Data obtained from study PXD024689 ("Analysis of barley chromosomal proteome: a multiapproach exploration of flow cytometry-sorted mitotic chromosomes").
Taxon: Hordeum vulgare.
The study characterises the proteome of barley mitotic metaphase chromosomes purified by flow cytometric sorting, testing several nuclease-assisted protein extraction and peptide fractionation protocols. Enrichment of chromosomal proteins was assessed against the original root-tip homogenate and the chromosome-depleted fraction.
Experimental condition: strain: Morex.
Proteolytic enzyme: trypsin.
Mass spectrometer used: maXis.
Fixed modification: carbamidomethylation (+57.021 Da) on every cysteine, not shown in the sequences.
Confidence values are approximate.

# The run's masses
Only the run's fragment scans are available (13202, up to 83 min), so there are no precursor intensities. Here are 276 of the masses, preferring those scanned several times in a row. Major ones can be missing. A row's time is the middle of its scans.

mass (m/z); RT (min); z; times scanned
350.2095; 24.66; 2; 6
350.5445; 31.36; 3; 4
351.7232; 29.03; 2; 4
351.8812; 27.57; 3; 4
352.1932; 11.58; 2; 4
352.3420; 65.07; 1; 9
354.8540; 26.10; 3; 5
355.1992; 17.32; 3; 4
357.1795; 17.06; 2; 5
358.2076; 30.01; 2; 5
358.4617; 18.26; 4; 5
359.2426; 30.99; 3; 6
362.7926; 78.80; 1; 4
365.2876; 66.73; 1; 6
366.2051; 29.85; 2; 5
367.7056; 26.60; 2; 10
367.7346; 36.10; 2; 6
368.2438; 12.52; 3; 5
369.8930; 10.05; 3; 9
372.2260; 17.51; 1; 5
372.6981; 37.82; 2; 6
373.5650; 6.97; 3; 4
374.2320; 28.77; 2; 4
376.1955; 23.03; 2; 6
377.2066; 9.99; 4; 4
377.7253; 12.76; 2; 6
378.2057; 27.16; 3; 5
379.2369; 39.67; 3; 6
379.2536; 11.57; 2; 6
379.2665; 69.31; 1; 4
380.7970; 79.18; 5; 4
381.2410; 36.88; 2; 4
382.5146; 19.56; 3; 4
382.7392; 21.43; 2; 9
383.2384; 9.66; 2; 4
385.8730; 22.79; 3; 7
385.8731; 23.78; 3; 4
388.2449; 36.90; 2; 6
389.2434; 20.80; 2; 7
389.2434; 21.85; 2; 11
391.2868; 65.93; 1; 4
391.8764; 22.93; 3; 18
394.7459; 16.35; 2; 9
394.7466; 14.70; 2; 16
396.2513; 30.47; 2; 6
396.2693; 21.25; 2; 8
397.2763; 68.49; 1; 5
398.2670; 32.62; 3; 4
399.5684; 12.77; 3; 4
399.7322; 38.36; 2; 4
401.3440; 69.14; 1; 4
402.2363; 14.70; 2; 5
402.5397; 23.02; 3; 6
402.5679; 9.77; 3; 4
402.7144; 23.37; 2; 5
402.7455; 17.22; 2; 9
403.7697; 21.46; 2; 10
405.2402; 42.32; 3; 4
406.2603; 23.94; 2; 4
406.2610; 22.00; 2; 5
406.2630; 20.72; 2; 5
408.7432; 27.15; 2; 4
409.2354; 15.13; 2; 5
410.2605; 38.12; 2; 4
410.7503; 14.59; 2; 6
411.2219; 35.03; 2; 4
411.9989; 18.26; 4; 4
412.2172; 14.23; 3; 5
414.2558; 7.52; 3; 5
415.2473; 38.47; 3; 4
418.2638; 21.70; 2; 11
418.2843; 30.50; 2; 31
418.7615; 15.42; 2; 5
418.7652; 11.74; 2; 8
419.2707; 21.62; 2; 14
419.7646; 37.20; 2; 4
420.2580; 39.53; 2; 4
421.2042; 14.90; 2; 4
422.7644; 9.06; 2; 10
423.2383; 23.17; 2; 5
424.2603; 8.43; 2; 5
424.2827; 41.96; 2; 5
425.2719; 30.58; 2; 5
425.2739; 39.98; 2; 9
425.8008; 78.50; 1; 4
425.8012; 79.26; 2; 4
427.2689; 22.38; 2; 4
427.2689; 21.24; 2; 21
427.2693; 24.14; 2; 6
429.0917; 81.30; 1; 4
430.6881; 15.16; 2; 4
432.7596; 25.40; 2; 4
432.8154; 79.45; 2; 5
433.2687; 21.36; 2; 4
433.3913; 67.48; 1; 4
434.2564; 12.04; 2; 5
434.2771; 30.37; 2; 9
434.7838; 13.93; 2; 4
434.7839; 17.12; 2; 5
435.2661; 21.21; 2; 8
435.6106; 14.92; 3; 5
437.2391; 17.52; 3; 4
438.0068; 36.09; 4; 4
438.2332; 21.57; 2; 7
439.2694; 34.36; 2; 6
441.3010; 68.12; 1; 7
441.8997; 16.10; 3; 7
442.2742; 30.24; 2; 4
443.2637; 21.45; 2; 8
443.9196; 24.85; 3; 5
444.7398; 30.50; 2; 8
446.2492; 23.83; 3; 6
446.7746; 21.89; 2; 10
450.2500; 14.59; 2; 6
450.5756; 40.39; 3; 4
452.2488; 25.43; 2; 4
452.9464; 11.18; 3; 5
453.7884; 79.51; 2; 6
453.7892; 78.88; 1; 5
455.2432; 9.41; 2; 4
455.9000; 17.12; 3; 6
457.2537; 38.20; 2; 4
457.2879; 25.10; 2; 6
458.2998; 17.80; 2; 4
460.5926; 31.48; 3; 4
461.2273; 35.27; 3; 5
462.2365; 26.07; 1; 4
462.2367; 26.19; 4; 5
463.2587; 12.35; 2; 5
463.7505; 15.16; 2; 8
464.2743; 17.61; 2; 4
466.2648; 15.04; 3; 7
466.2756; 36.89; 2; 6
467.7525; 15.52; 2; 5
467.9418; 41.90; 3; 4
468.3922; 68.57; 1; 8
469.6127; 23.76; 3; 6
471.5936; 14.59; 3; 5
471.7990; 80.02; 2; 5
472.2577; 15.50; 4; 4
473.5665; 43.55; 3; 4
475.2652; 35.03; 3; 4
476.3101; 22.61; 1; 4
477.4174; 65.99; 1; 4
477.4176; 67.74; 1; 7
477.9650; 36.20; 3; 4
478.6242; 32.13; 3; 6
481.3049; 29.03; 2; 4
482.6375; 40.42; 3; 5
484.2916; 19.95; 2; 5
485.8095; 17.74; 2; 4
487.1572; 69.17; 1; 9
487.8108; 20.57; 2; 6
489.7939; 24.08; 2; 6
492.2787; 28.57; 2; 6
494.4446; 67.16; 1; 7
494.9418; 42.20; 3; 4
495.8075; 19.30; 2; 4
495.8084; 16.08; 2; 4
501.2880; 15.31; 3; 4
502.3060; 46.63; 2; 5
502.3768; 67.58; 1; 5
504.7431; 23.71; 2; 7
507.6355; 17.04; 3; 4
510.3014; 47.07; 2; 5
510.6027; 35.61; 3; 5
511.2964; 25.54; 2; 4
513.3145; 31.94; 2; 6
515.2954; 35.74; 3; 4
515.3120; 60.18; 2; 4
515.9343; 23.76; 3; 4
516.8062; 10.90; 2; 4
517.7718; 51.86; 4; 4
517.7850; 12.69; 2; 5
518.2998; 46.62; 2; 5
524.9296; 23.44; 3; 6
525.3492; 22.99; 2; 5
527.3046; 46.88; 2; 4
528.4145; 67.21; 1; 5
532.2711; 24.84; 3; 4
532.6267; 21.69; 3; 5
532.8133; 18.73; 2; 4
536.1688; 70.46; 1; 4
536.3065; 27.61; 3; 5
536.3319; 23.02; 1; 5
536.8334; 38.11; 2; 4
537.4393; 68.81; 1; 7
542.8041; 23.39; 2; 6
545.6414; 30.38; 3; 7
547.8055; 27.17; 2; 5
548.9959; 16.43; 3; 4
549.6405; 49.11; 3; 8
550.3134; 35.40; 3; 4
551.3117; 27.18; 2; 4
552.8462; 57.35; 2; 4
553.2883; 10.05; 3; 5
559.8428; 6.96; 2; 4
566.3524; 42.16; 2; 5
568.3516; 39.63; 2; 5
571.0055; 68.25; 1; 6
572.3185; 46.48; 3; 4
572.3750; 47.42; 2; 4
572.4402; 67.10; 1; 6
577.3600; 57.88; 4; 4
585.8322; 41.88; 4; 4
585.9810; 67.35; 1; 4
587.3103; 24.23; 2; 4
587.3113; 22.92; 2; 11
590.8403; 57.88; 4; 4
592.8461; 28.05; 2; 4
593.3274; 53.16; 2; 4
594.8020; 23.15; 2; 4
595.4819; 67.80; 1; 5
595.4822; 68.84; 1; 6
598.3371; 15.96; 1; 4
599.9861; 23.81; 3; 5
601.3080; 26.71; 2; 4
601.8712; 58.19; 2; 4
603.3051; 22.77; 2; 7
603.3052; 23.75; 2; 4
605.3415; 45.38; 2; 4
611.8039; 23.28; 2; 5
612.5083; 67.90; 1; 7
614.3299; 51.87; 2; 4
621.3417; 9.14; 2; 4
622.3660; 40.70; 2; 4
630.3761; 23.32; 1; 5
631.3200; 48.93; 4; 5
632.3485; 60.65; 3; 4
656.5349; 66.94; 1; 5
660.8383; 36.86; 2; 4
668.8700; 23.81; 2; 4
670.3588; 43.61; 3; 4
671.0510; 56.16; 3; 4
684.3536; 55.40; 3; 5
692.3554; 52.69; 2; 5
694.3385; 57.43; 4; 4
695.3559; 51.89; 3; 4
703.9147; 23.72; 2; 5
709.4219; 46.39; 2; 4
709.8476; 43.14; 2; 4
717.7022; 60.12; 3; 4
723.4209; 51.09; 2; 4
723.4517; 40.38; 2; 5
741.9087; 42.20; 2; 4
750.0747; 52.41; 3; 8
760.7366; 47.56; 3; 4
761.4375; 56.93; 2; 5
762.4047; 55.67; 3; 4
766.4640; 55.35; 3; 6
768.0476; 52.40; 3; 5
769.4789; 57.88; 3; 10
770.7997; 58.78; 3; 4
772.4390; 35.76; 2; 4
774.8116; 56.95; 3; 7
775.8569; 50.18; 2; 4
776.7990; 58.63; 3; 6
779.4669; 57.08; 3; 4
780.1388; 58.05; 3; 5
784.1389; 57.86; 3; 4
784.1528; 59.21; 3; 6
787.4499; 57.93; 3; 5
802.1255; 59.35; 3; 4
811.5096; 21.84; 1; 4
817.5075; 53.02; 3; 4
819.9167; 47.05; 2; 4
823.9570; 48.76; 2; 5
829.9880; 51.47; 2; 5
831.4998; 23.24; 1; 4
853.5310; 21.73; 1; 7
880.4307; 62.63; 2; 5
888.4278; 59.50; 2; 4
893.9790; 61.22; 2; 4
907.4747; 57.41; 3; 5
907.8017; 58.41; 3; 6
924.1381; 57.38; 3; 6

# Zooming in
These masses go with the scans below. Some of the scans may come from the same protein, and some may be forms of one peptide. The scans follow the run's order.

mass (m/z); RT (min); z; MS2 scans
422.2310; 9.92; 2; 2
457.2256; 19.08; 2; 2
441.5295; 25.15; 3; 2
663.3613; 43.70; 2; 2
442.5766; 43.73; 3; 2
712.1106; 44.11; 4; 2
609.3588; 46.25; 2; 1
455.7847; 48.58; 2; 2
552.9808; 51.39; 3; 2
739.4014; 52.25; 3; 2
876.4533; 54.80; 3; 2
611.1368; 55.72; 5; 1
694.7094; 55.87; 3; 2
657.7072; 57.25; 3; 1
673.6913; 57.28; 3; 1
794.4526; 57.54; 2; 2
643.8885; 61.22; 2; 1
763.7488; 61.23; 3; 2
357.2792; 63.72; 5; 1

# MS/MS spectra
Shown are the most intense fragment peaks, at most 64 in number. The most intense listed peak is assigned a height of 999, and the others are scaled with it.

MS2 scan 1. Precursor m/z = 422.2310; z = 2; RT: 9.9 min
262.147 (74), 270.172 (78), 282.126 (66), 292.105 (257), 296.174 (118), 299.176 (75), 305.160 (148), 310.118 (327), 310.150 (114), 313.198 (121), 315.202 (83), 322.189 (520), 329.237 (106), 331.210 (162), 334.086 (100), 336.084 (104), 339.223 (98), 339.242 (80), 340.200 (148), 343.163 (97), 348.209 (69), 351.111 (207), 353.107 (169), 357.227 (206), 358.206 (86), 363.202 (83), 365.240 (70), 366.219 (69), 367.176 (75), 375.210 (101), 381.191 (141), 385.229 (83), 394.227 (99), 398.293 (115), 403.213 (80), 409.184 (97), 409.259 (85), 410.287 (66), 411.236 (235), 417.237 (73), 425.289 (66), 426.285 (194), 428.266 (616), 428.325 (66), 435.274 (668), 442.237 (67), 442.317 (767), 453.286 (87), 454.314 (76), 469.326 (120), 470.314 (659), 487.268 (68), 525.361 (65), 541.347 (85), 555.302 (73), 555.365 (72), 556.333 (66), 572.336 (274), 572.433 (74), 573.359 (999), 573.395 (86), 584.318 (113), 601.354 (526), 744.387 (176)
Assignments: [(305.160, "y2-NH3"), (322.189, "y2"), (381.191, "a4"), (409.184, "b4"), (435.274, "y3"), (555.302, "y4-NH3"), (572.336, "y4"), (744.387, "y6")]
Peptide call: VGDHIFR
Match probability: 0.90
Protein: MPN domain-containing protein (LOC123424568, A0A8I6X1I3)
Likely co-fragmented peptide: RVTIMPK/2 at m/z 422.76, with b3 357.227, y3 375.210, b4 470.314, b5 601.354

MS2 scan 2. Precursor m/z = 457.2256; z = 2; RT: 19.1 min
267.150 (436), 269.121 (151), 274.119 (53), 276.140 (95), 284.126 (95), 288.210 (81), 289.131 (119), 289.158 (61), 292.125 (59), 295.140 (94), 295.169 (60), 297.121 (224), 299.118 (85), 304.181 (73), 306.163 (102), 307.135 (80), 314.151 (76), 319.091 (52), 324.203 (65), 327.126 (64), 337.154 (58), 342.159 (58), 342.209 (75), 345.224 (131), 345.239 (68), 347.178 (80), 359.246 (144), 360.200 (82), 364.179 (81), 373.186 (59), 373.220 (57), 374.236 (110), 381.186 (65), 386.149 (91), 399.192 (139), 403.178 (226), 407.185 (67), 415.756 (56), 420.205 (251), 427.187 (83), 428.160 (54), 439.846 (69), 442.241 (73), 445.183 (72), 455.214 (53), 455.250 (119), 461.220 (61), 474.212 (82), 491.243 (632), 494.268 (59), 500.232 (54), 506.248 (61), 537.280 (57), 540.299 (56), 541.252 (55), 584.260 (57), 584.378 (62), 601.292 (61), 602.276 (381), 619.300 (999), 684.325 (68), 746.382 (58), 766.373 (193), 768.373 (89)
Assignments: [(267.150, "a2"), (289.131, "y2-NH3"), (306.163, "y2"), (403.178, "y3-NH3"), (420.205, "y3"), (461.220, "int. FQAN"), (474.212, "y4-NH3"), (491.243, "y4"), (602.276, "y5-NH3"), (619.300, "y5"), (766.373, "y6")]
Peptide call: FFQANMR
Match probability: 0.99
Protein: UDP-glucuronate decarboxylase (LOC123449003, F2D5Z0)

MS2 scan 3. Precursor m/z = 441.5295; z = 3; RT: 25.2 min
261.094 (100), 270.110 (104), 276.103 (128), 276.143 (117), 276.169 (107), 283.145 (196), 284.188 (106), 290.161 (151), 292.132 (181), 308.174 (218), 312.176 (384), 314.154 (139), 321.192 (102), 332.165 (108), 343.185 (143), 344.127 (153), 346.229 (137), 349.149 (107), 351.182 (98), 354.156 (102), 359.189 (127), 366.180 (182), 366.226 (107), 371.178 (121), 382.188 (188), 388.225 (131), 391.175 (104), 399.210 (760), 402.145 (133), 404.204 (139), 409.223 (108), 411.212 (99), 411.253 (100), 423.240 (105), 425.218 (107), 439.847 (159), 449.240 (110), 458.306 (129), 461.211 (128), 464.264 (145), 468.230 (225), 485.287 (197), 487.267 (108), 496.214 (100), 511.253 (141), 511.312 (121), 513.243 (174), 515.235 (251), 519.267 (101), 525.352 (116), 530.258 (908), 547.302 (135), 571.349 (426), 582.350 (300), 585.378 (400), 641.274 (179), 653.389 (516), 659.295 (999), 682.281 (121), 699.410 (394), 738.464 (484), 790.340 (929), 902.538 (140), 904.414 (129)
Assignments: [(276.103, "int. SGM"), (312.176, "y2"), (314.154, "int. MSI-H2O"), (332.165, "int. MSI"), (382.188, "y3-NH3"), (399.210, "y3"), (402.145, "b5-H2O"), (461.211, "int. SIME"), (515.235, "b6-H2O"), (530.258, "y4"), (641.274, "y5-H2O"), (659.295, "y5"), (790.340, "y6")]
Peptide call: GSGMSIMEMSHR
Match probability: 0.90
Protein: Phosphoserine aminotransferase (LOC123449487, A0A8I6Y9K9)

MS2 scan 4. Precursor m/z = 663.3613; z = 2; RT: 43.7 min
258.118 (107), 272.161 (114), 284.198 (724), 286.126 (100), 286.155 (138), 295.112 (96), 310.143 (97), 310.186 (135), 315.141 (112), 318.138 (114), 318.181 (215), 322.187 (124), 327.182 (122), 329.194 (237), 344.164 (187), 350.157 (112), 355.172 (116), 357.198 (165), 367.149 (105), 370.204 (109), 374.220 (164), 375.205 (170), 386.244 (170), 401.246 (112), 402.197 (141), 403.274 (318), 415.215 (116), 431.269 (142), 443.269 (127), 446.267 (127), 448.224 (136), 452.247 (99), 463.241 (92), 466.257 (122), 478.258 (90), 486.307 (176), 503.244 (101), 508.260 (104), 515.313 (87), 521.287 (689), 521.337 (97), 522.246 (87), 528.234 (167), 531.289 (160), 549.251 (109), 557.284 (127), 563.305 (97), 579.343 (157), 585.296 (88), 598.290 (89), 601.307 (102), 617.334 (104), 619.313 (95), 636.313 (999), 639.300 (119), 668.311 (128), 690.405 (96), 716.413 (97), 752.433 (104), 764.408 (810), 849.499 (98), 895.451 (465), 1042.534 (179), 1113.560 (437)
Assignments: [(284.198, "b3"), (310.143, "y5-NH3²⁺"), (318.181, "int. VAF"), (350.157, "int. AFM"), (374.220, "y3"), (403.274, "a4"), (431.269, "b4"), (448.224, "y7²⁺"), (521.287, "y4"), (557.284, "y9²⁺"), (636.313, "y5"), (690.405, "b6"), (764.408, "y6"), (895.451, "y7"), (1042.534, "y8"), (1113.560, "y9")]
Peptide call: LVAFMKDFQAR
Match probability: 0.99
Protein: Phosphoserine aminotransferase (LOC123449487, A0A8I6Y9K9)

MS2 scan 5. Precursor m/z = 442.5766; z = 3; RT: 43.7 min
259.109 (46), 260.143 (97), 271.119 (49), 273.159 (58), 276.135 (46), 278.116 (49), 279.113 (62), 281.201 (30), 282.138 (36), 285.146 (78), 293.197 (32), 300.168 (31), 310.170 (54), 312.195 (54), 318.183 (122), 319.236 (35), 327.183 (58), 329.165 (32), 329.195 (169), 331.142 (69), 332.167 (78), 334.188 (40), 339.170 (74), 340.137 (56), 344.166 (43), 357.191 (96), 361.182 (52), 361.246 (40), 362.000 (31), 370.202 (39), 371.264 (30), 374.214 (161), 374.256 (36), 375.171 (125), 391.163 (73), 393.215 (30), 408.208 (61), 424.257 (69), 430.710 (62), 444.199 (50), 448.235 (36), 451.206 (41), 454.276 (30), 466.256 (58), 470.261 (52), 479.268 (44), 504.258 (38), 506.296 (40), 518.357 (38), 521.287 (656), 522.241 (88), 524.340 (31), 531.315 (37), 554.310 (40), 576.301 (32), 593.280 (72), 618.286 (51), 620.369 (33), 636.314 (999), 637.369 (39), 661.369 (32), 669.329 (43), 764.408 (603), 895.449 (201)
Same neutral mass as scan 4, in a different charge state and at about the same time. Recurring here: that scan's y3, y4, y5, y6, y7 and y7²⁺.
Assignments: [(260.143, "int. MK"), (276.135, "int. FQ"), (318.183, "int. VAF"), (357.191, "y3-NH3"), (374.214, "y3"), (375.171, "int. MKD"), (391.163, "int. DFQ"), (448.235, "y7²⁺"), (504.258, "y4-NH3"), (521.287, "y4"), (522.241, "int. FMKD"), (576.301, "b10²⁺"), (636.314, "y5"), (764.408, "y6"), (895.449, "y7")]
Peptide call: LVAFMKDFQAR
Match probability: 0.99
Protein: Phosphoserine aminotransferase (LOC123449487, A0A8I6Y9K9)

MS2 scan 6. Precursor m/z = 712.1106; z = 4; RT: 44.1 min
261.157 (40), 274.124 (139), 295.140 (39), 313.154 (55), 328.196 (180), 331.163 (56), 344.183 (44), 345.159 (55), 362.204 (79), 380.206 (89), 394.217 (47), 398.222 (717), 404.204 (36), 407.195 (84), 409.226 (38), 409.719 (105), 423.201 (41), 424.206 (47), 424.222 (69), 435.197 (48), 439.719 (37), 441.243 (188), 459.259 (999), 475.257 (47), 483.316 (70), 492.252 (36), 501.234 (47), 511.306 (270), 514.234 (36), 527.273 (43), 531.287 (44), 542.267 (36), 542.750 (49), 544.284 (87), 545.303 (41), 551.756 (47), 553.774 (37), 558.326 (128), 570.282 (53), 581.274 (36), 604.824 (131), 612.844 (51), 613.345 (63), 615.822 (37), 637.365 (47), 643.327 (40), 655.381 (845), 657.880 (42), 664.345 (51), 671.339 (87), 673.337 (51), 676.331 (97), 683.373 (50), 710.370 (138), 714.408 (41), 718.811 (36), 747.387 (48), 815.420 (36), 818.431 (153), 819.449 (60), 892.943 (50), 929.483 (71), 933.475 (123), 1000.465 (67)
Assignments: [(261.157, "b2"), (274.124, "int. IC"), (295.140, "int. PTN-H2O"), (313.154, "int. PTN"), (328.196, "y6²⁺"), (344.183, "int. ETI"), (362.204, "y3"), (380.206, "b3-H2O"), (398.222, "b3"), (407.195, "int. KDY"), (409.719, "y7²⁺"), (423.201, "int. HGVE"), (441.243, "y4-H2O"), (459.259, "y4"), (501.234, "b8²⁺"), (511.306, "b4"), (531.287, "y9²⁺"), (542.750, "b9-H2O²⁺"), (544.284, "y14³⁺"), (551.756, "b9²⁺"), (558.326, "y5"), (604.824, "y10²⁺"), (637.365, "y6-H2O"), (655.381, "y6"), (671.339, "b5"), (710.370, "y12-NH3²⁺"), (747.387, "y13²⁺"), (818.431, "y7"), (892.943, "b15²⁺"), (933.475, "y8")]
Peptide call: FLHICSNETIHGVEFKDYPVPTNK
Match probability: 0.99
Protein: Phosphoserine aminotransferase (LOC123449487, A0A8I6Y9K9)

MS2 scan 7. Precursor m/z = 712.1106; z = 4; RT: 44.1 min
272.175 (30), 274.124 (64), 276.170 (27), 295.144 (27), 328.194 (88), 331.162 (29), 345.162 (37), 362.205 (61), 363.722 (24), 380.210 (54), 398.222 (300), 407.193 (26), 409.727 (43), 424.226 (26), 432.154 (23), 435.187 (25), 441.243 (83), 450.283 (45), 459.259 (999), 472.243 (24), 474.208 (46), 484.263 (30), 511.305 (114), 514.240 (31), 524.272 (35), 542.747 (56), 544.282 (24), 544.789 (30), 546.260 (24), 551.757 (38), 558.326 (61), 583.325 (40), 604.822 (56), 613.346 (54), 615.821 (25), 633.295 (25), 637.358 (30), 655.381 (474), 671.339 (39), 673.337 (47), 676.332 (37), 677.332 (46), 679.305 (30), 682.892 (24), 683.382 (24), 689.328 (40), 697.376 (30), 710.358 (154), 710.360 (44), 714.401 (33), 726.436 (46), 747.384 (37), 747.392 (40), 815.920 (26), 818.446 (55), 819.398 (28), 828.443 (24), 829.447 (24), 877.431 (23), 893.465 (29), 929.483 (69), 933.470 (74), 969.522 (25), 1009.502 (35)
The same precursor as scan 6 and at about the same time. Recurring here: scan 6's y6, y6²⁺, y7, y7²⁺, y8, y10²⁺, y13²⁺ and y14³⁺.
Assignments: [(276.170, "int. FK"), (328.194, "y6²⁺"), (362.205, "y3"), (380.210, "b3-H2O"), (398.222, "b3"), (407.193, "int. KDY"), (409.727, "y7²⁺"), (459.259, "y4"), (511.305, "b4"), (542.747, "b9-H2O²⁺"), (544.282, "y14³⁺"), (551.757, "b9²⁺"), (558.326, "y5"), (604.822, "y10²⁺"), (655.381, "y6"), (671.339, "b5"), (710.360, "y12-NH3²⁺"), (747.384, "y13²⁺"), (815.920, "y14²⁺"), (818.446, "y7"), (819.398, "b14²⁺"), (933.470, "y8")]
Peptide call: FLHICSNETIHGVEFKDYPVPTNK
Match probability: 0.99
Protein: Phosphoserine aminotransferase (LOC123449487, A0A8I6Y9K9)
Likely co-fragmented peptide: ICAEAEKVFNQDLYFKR/3 at m/z 711.03, with b2 274.124, b3 345.162, y3 450.283, b4 474.208, y4 613.346, y5 726.436, y7 969.522

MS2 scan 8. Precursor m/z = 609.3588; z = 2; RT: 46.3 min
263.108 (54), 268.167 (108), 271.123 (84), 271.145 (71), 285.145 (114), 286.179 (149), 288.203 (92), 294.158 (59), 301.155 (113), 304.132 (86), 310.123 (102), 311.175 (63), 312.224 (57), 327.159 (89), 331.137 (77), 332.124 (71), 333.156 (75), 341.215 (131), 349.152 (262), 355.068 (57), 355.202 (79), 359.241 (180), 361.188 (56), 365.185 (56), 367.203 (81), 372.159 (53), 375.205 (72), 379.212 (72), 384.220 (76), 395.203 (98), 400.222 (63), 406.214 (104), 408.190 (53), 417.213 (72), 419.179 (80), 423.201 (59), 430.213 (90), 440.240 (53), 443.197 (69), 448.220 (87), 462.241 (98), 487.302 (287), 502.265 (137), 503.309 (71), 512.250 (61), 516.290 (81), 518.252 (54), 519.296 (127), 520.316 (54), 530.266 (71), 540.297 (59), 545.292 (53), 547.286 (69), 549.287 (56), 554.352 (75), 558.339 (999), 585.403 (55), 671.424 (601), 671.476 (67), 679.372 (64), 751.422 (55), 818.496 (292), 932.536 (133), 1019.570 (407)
Assignments: [(268.167, "b3-H2O"), (286.179, "b3"), (288.203, "y2"), (301.155, "int. VSN"), (349.152, "int. SNF"), (359.241, "y3"), (375.205, "int. NFI"), (400.222, "b4"), (448.220, "int. VSNF"), (462.241, "int. SNFI"), (487.302, "y4"), (519.296, "a5"), (530.266, "b5-NH3"), (547.286, "b5"), (558.339, "y5"), (671.424, "y6"), (818.496, "y7"), (932.536, "y8"), (1019.570, "y9")]
Peptide call: VVSNFIAQAIR
Match probability: 0.99
Protein: UDP-glucuronate decarboxylase (LOC123449003, F2D5Z0)

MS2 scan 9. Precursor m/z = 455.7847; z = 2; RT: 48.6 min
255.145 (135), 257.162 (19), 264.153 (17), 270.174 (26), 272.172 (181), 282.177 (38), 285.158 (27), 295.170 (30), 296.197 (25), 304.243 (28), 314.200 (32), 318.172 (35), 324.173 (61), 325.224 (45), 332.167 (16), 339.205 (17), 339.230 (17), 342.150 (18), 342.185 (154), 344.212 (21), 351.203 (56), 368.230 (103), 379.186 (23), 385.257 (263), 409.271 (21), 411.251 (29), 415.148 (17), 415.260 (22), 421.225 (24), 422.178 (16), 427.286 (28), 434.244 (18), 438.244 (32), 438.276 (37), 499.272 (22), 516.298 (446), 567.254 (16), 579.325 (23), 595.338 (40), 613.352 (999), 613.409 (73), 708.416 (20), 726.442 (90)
Assignments: [(255.145, "y2-NH3"), (272.172, "y2"), (342.185, "int. LPM"), (368.230, "y3-NH3"), (385.257, "y3"), (499.272, "y4-NH3"), (516.298, "y4"), (613.352, "y5"), (726.442, "y6")]
Peptide call: ALLPMLPR
Match probability: 0.99
Protein: Ribosomal L1 domain-containing protein 1 (LOC123449905, A0A8I6X9M2)

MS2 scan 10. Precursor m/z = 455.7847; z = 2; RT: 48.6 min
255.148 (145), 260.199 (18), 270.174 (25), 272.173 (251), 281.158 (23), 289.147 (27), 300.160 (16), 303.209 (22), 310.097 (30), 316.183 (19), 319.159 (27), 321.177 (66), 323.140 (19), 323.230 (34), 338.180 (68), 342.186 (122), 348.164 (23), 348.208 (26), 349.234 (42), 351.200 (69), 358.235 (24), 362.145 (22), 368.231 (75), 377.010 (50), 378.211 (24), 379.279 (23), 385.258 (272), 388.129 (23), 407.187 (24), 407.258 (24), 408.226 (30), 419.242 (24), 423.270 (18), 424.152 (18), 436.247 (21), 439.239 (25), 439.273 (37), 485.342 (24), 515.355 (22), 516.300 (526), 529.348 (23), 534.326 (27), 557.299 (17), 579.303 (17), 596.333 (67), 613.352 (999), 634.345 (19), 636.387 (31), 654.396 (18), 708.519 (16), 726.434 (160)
Same precursor as scan 9 and at about the same time. Shared peaks include scan 9's y2, y3, y4, y5 and y6.
Assignments: [(255.148, "y2-NH3"), (272.173, "y2"), (342.186, "int. LPM"), (368.231, "y3-NH3"), (385.258, "y3"), (439.239, "int. PMLP"), (516.300, "y4"), (613.352, "y5"), (726.434, "y6")]
Peptide call: ALLPMLPR
Match probability: 0.99
Protein: Ribosomal L1 domain-containing protein 1 (LOC123449905, A0A8I6X9M2)

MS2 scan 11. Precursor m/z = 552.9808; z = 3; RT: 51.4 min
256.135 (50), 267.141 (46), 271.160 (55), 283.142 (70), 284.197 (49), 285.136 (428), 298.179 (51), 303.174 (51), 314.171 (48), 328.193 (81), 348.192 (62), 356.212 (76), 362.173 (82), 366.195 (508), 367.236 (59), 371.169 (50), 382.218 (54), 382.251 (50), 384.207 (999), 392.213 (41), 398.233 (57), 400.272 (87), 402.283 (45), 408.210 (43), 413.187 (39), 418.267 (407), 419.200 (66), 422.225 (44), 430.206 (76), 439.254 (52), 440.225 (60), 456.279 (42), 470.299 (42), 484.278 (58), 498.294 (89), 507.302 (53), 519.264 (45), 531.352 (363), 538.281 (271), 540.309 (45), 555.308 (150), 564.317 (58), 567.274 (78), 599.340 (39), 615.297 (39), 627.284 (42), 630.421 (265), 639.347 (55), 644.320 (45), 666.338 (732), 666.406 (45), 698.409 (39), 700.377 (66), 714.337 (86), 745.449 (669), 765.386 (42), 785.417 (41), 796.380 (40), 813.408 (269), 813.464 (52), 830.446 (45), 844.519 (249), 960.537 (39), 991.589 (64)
Assignments: [(283.142, "int. PGQ"), (284.197, "int. IGI"), (285.136, "b2"), (314.171, "int. VDV"), (356.212, "a3"), (362.173, "int. FVD"), (366.195, "b3-H2O"), (384.207, "b3"), (418.267, "y4"), (531.352, "y5"), (538.281, "b5"), (630.421, "y6"), (666.338, "b6"), (745.449, "y7"), (785.417, "a7"), (796.380, "b7-NH3"), (813.408, "b7"), (844.519, "y8"), (991.589, "y9")]
Peptide call: HFVPGQFVDVIGITK
Match probability: 0.99
Protein: Large ribosomal subunit protein uL3m (F2D4U1)

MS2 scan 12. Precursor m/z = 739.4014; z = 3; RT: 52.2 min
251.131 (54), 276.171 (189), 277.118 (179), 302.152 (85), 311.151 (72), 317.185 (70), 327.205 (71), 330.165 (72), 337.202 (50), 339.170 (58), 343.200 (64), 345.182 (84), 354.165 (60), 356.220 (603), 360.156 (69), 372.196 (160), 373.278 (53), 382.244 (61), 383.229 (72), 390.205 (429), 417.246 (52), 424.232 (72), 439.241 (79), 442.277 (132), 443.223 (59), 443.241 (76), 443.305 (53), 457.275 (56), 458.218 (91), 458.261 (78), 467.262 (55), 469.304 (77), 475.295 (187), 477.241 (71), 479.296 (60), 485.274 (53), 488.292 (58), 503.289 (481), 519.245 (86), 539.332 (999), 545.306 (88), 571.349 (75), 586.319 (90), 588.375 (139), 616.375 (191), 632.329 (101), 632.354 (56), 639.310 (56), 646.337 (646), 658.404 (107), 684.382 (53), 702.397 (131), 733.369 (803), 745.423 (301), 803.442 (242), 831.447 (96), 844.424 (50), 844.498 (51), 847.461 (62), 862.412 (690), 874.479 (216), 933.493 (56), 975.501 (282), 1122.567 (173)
Assignments: -
Peptide call: no confident match

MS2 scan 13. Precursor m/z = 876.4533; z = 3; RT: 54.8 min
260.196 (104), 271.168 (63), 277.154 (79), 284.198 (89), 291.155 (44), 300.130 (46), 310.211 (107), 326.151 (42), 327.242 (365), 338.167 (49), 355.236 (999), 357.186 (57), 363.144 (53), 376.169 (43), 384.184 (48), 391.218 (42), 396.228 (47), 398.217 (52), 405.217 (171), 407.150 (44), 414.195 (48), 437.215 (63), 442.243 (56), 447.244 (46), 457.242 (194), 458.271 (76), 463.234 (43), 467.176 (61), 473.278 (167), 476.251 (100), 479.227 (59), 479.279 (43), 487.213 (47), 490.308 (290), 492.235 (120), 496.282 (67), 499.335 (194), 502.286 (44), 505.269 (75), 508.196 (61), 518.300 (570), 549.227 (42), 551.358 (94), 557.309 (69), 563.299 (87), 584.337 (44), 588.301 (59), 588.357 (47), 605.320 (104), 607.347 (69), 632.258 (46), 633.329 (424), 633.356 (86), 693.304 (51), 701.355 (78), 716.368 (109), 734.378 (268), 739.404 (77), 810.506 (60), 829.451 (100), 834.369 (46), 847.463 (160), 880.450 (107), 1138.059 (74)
Assignments: [(284.198, "int. GIL"), (327.242, "a4"), (355.236, "b4"), (490.308, "a5"), (499.335, "y4"), (505.269, "int. ILYD"), (518.300, "b5"), (633.329, "b6"), (716.368, "b7-H2O"), (734.378, "b7"), (829.451, "b8-H2O"), (847.463, "b8")]
Peptide call: AGILYDTIDASGGYFICPVDKPVR
Match probability: 0.65
Not ruled out: another sequence or form (prob. 0.35)
Protein: Phosphoserine aminotransferase (LOC123449487, A0A8I6Y9K9), if the peptide is right

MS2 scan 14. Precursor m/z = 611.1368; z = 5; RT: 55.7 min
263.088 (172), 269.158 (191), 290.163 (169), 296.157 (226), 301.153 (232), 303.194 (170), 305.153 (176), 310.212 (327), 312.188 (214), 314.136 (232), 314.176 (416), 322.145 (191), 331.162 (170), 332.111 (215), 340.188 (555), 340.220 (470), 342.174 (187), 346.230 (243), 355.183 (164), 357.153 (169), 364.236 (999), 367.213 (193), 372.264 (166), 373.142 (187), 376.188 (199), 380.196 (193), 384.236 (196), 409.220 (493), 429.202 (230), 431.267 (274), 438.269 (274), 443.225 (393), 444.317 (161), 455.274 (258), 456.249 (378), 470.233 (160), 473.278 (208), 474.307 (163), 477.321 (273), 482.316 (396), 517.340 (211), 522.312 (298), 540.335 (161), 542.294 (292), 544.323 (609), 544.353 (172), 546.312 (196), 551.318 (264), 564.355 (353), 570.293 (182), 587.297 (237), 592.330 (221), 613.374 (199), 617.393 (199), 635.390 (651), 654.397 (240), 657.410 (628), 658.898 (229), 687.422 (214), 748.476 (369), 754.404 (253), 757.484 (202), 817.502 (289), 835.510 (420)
Assignments: [(314.136, "int. SPE"), (332.111, "int. SED"), (340.188, "int. PEI"), (346.230, "b3-H2O"), (364.236, "b3"), (380.196, "int. IEH"), (409.220, "int. HISA"), (429.202, "int. EDAI"), (477.321, "b4"), (517.340, "y5"), (564.355, "b5"), (635.390, "b6"), (654.397, "y6"), (748.476, "b7"), (817.502, "b8-H2O"), (835.510, "b8")]
Peptide call: IIHISALSPEISEDAIIEHLSEHGTIVK
Match probability: 0.90
Protein: RRM domain-containing protein (LOC123444795, A0A8I6XH40)

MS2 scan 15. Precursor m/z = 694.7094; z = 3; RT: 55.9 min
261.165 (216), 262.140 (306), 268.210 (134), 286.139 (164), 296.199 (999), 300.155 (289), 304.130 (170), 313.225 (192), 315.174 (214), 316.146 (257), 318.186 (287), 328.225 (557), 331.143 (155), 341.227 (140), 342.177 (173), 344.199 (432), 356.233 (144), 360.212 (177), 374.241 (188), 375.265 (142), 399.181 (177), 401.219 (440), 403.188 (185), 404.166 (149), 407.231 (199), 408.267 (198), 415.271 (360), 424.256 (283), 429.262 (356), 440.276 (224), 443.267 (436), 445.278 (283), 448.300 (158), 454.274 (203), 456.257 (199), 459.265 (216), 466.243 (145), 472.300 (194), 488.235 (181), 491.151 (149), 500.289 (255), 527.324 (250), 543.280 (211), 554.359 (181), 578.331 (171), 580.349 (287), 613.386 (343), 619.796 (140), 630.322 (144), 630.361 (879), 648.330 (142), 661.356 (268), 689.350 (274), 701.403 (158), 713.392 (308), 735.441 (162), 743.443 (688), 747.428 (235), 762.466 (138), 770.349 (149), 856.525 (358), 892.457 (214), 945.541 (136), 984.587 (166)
Assignments: [(296.199, "b3"), (331.143, "int. GIC"), (344.199, "int. PVF"), (356.233, "y4-H2O"), (374.241, "y4"), (401.219, "int. PVFG"), (415.271, "a4"), (443.267, "b4"), (445.278, "y5"), (500.289, "b5"), (630.361, "y7"), (743.443, "y8"), (856.525, "y9"), (984.587, "y10")]
Peptide call: VPVFGICMGHQLIGQALGGK
Match probability: 0.90
Protein: Carbamoyl phosphate synthase small chain, chloroplastic (LOC123394976, A0A8I6XZY2)

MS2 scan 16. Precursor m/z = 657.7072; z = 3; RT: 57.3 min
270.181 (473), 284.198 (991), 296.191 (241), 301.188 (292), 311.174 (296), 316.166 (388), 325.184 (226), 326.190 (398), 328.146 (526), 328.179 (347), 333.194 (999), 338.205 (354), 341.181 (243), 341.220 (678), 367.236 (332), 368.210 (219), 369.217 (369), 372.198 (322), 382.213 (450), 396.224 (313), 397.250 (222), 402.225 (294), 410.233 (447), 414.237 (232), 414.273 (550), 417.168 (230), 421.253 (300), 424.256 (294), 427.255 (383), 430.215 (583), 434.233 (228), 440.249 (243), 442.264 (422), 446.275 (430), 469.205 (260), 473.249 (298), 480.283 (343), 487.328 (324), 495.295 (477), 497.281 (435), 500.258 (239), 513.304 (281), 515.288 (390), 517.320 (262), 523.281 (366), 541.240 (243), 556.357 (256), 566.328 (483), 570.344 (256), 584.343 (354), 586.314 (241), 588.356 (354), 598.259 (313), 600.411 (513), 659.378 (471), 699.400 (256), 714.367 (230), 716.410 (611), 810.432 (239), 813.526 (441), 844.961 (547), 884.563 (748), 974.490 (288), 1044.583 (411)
Assignments: [(284.198, "b3"), (316.166, "y2-NH3"), (333.194, "y2"), (341.220, "b4"), (414.273, "a5"), (424.256, "b5-H2O"), (442.264, "b5"), (446.275, "y3"), (495.295, "b6-H2O"), (513.304, "b6"), (517.320, "y4"), (566.328, "b7-H2O"), (584.343, "b7"), (588.356, "y5"), (659.378, "y6"), (716.410, "y7"), (974.490, "y9")]
Peptide call: GLLGTAATIAKEEGAAALWK
Match probability: 0.99
Protein: Mitochondrial uncoupling protein 1 (A0A8I6Y690)

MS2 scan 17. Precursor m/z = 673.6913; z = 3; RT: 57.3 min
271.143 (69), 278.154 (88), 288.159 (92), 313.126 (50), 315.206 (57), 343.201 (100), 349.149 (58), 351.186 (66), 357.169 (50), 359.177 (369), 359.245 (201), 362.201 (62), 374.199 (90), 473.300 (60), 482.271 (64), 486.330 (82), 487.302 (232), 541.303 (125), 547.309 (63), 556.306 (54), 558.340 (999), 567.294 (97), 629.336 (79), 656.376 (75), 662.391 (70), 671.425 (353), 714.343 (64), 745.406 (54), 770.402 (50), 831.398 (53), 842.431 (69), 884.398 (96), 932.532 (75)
Compared with scan 8, this peptide measures about 801.35 Da heavier. The peaks in common include that scan's y3, y4, y5, y6 and y8.
Assignments: [(271.143, "int. AQA"), (359.177, "b3"), (359.245, "y3"), (487.302, "y4"), (558.340, "y5"), (671.425, "y6"), (884.398, "b8-NH3"), (932.532, "y8")]
Peptide call: MNIDDGRVVSNFIAQAIR
Match probability: 0.90
Protein: UDP-glucuronate decarboxylase (LOC123449003, F2D5Z0)

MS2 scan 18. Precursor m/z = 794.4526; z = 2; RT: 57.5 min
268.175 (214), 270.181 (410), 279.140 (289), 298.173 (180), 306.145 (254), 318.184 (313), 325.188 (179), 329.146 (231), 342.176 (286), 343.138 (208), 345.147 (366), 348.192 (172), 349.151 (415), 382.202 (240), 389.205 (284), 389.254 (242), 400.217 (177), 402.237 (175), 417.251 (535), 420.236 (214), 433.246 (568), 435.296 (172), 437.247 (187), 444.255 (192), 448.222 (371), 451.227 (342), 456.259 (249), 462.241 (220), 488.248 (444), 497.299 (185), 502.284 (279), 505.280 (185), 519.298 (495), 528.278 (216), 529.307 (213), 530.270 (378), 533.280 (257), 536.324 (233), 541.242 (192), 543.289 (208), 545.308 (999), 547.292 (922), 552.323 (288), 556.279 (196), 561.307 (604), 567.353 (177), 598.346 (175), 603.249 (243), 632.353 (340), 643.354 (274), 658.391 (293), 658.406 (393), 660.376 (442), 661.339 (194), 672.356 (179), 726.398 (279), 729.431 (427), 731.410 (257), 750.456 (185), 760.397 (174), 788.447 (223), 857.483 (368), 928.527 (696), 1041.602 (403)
Against scan 8, the neutral mass is about 370.19 Da heavier. Shared peaks include that scan's b4 and b5. Shifted by that mass: that scan's y2 to 658.391 (y6 here), y3 to 729.431 (y7 here), y4 to 857.483 (y8 here), y5 to 928.527 (y9 here), y6 to 1041.602 (y10 here).
Assignments: [(349.151, "int. SNF"), (389.205, "y4"), (400.217, "b4"), (420.236, "y8-H2O²⁺"), (448.222, "int. VSNF"), (456.259, "y9-NH3²⁺"), (462.241, "int. SNFI"), (519.298, "a5"), (528.278, "y5-NH3"), (530.270, "b5-NH3"), (545.308, "y5"), (547.292, "b5"), (643.354, "b6-NH3"), (658.391, "y6"), (660.376, "b6"), (729.431, "y7"), (731.410, "b7"), (857.483, "y8"), (928.527, "y9"), (1041.602, "y10")]
Peptide call: VVSNFIAQAIRGEAL
Match probability: 0.99
Protein: UDP-glucuronate decarboxylase (LOC123449003, F2D5Z0)

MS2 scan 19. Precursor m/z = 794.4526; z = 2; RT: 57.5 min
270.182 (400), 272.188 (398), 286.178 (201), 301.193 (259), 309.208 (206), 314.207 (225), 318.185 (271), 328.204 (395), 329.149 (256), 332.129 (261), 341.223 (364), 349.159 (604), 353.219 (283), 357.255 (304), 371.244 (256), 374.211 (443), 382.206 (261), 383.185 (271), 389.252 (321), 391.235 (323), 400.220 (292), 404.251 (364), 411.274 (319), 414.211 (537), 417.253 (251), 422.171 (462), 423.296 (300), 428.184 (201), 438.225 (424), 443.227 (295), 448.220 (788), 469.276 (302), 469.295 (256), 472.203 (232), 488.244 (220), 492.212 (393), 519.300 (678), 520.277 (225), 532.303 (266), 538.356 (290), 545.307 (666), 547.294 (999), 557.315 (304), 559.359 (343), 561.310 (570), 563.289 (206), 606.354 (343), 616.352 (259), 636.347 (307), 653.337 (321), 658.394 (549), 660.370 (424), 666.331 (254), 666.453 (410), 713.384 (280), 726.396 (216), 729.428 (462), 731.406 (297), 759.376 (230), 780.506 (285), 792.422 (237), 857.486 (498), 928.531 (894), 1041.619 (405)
Same precursor as scan 18 and at about the same time. Recurring here: that scan's b6, b7, y5, y6, y7, y8, y9 and y10.
Assignments: [(286.178, "b3"), (382.206, "b4-H2O"), (400.220, "b4"), (414.211, "int. RGEA"), (448.220, "int. VSNF"), (545.307, "y5"), (547.294, "b5"), (658.394, "y6"), (660.370, "b6"), (729.428, "y7"), (731.406, "b7"), (857.486, "y8"), (928.531, "y9"), (1041.619, "y10")]
Peptide call: VVSNFIAQAIRGEAL
Match probability: 0.99
Protein: UDP-glucuronate decarboxylase (LOC123449003, F2D5Z0)

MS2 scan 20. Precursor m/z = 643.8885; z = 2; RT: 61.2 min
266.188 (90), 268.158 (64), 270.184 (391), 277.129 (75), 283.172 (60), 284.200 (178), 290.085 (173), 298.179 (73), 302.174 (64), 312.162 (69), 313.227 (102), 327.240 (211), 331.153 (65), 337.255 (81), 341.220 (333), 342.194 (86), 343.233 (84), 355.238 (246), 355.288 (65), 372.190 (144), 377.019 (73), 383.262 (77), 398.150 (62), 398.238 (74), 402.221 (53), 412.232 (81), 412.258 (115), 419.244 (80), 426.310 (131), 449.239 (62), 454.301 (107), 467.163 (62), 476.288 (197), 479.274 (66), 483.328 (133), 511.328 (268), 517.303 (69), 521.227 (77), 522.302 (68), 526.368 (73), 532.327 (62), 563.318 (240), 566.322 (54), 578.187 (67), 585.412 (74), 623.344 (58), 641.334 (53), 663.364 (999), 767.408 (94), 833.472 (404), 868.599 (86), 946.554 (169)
Assignments: [(270.184, "b3"), (284.200, "int. VAL"), (313.227, "a4"), (341.220, "b4"), (355.238, "int. ALGI"), (402.221, "y3-NH3"), (419.244, "y3"), (426.310, "a5"), (454.301, "b5"), (511.328, "b6"), (663.364, "y5"), (833.472, "y7"), (946.554, "y8")]
Peptide call: AVVALGIPFFPR
Match probability: 0.99
Protein: soluble epoxide hydrolase (LOC123397602, M0WAK4)

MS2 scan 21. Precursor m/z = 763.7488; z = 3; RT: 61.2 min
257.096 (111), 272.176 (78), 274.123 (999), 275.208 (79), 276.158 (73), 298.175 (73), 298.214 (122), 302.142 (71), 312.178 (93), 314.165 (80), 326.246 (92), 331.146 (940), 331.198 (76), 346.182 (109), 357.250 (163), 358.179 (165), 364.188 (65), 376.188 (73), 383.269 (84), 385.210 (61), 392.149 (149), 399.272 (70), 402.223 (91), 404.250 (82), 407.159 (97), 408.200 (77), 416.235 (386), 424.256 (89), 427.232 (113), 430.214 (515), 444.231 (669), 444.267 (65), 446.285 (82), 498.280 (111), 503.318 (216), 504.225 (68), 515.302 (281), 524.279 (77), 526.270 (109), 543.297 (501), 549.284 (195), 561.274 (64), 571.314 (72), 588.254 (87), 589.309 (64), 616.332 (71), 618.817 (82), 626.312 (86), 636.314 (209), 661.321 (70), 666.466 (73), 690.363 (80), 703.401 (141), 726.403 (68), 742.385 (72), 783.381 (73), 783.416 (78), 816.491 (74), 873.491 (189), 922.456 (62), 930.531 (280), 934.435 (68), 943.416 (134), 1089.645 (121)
Assignments: [(274.123, "b2"), (275.208, "y2"), (298.214, "int. LLA"), (331.146, "b3"), (358.179, "int. VFE-H2O"), (376.188, "int. VFE"), (392.149, "int. FED"), (404.250, "y3"), (416.235, "a4"), (430.214, "int. CGLV"), (444.231, "b4"), (503.318, "y4"), (515.302, "a5"), (543.297, "b5"), (690.363, "b6"), (703.401, "y6"), (816.491, "y7"), (873.491, "y8"), (930.531, "y9"), (934.435, "b8")]
Peptide call: ICGLVFEDLLAQGGLAEVEKK
Match probability: 0.99
Protein: Phosphoserine aminotransferase (LOC123449487, A0A8I6Y9K9)

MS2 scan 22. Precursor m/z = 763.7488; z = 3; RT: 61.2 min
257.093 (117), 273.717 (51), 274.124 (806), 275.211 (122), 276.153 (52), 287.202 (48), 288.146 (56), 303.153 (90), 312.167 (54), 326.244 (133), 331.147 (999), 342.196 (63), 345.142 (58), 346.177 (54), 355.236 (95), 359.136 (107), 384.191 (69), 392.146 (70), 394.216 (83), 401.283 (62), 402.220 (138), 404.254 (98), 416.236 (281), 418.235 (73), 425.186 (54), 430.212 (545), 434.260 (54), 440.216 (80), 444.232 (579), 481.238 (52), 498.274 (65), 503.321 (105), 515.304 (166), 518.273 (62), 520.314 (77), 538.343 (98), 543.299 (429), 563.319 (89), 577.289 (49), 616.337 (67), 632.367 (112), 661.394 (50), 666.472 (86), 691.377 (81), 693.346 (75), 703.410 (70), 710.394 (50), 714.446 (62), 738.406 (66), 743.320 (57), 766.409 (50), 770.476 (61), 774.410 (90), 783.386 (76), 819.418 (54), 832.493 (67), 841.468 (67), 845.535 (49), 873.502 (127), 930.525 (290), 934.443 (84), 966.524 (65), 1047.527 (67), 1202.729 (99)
Same precursor as scan 21 and at about the same time. Shared peaks include scan 21's b5, b8, y2, y3, y4, y6, y8 and y9.
Assignments: [(274.124, "b2"), (275.211, "y2"), (303.153, "a3"), (331.147, "b3"), (392.146, "int. FED"), (404.254, "y3"), (416.236, "a4"), (430.212, "int. CGLV"), (444.232, "b4"), (503.321, "y4"), (515.304, "a5"), (543.299, "b5"), (632.367, "y5"), (703.410, "y6"), (819.418, "b7"), (873.502, "y8"), (930.525, "y9"), (934.443, "b8"), (1047.527, "b9")]
Peptide call: ICGLVFEDLLAQGGLAEVEKK
Match probability: 0.99
Protein: Phosphoserine aminotransferase (LOC123449487, A0A8I6Y9K9)

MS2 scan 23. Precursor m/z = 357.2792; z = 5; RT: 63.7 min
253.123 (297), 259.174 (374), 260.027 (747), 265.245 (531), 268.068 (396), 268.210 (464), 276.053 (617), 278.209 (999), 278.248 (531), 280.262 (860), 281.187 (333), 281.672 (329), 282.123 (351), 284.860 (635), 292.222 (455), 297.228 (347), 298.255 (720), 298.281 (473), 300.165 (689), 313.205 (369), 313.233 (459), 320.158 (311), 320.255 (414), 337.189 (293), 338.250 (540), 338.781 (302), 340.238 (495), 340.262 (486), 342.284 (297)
Assignments: -
Peptide call: no confident match

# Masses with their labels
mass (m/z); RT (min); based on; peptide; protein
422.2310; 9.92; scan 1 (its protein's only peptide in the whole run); VGDHIFR; MPN domain-containing protein (A0A8I6X1I3) (rests on one peptide)
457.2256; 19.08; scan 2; FFQANMR; UDP-glucuronate decarboxylase (F2D5Z0)
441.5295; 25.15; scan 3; GSGMSIMEMSHR; Phosphoserine aminotransferase (A0A8I6Y9K9)
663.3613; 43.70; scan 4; LVAFMKDFQAR; Phosphoserine aminotransferase (A0A8I6Y9K9)
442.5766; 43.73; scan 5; LVAFMKDFQAR; Phosphoserine aminotransferase (A0A8I6Y9K9)
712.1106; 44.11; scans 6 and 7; FLHICSNETIHGVEFKDYPVPTNK; Phosphoserine aminotransferase (A0A8I6Y9K9)
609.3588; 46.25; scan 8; VVSNFIAQAIR; UDP-glucuronate decarboxylase (F2D5Z0)
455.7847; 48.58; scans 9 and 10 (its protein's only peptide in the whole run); ALLPMLPR; Ribosomal L1 domain-containing protein 1 (A0A8I6X9M2) (rests on one peptide)
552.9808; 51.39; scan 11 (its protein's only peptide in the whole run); HFVPGQFVDVIGITK; Large ribosomal subunit protein uL3m (F2D4U1) (rests on one peptide)
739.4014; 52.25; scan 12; not assigned; -
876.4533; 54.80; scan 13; AGILYDTIDASGGYFICPVDKPVR (uncertain); Phosphoserine aminotransferase (A0A8I6Y9K9), if the peptide is right
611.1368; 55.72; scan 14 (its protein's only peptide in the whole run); IIHISALSPEISEDAIIEHLSEHGTIVK; RRM domain-containing protein (A0A8I6XH40) (rests on one peptide)
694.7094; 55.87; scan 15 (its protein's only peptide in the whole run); VPVFGICMGHQLIGQALGGK; Carbamoyl phosphate synthase small chain, chloroplastic (A0A8I6XZY2) (rests on one peptide)
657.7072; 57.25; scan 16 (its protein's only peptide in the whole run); GLLGTAATIAKEEGAAALWK; Mitochondrial uncoupling protein 1 (A0A8I6Y690) (rests on one peptide)
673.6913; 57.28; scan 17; MNIDDGRVVSNFIAQAIR; UDP-glucuronate decarboxylase (F2D5Z0)
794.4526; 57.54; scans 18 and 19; VVSNFIAQAIRGEAL; UDP-glucuronate decarboxylase (F2D5Z0)
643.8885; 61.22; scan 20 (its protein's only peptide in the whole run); AVVALGIPFFPR; soluble epoxide hydrolase (M0WAK4) (rests on one peptide)
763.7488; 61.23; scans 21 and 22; ICGLVFEDLLAQGGLAEVEKK; Phosphoserine aminotransferase (A0A8I6Y9K9)
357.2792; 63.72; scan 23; not assigned; -

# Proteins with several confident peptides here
- Scans 2, 8, 17, 18 and 19: 4 peptides of UDP-glucuronate decarboxylase (LOC123449003, F2D5Z0). These scans cover residues 28-34 and 211-232 of its 348 residues.
- Scans 3, 4, 5, 6, 7, 21 and 22: 4 peptides of Phosphoserine aminotransferase (LOC123449487, A0A8I6Y9K9). These scans cover residues 88-99, 203-226, 307-327 and 411-421 of its 423 residues. Scan 13 may belong here too.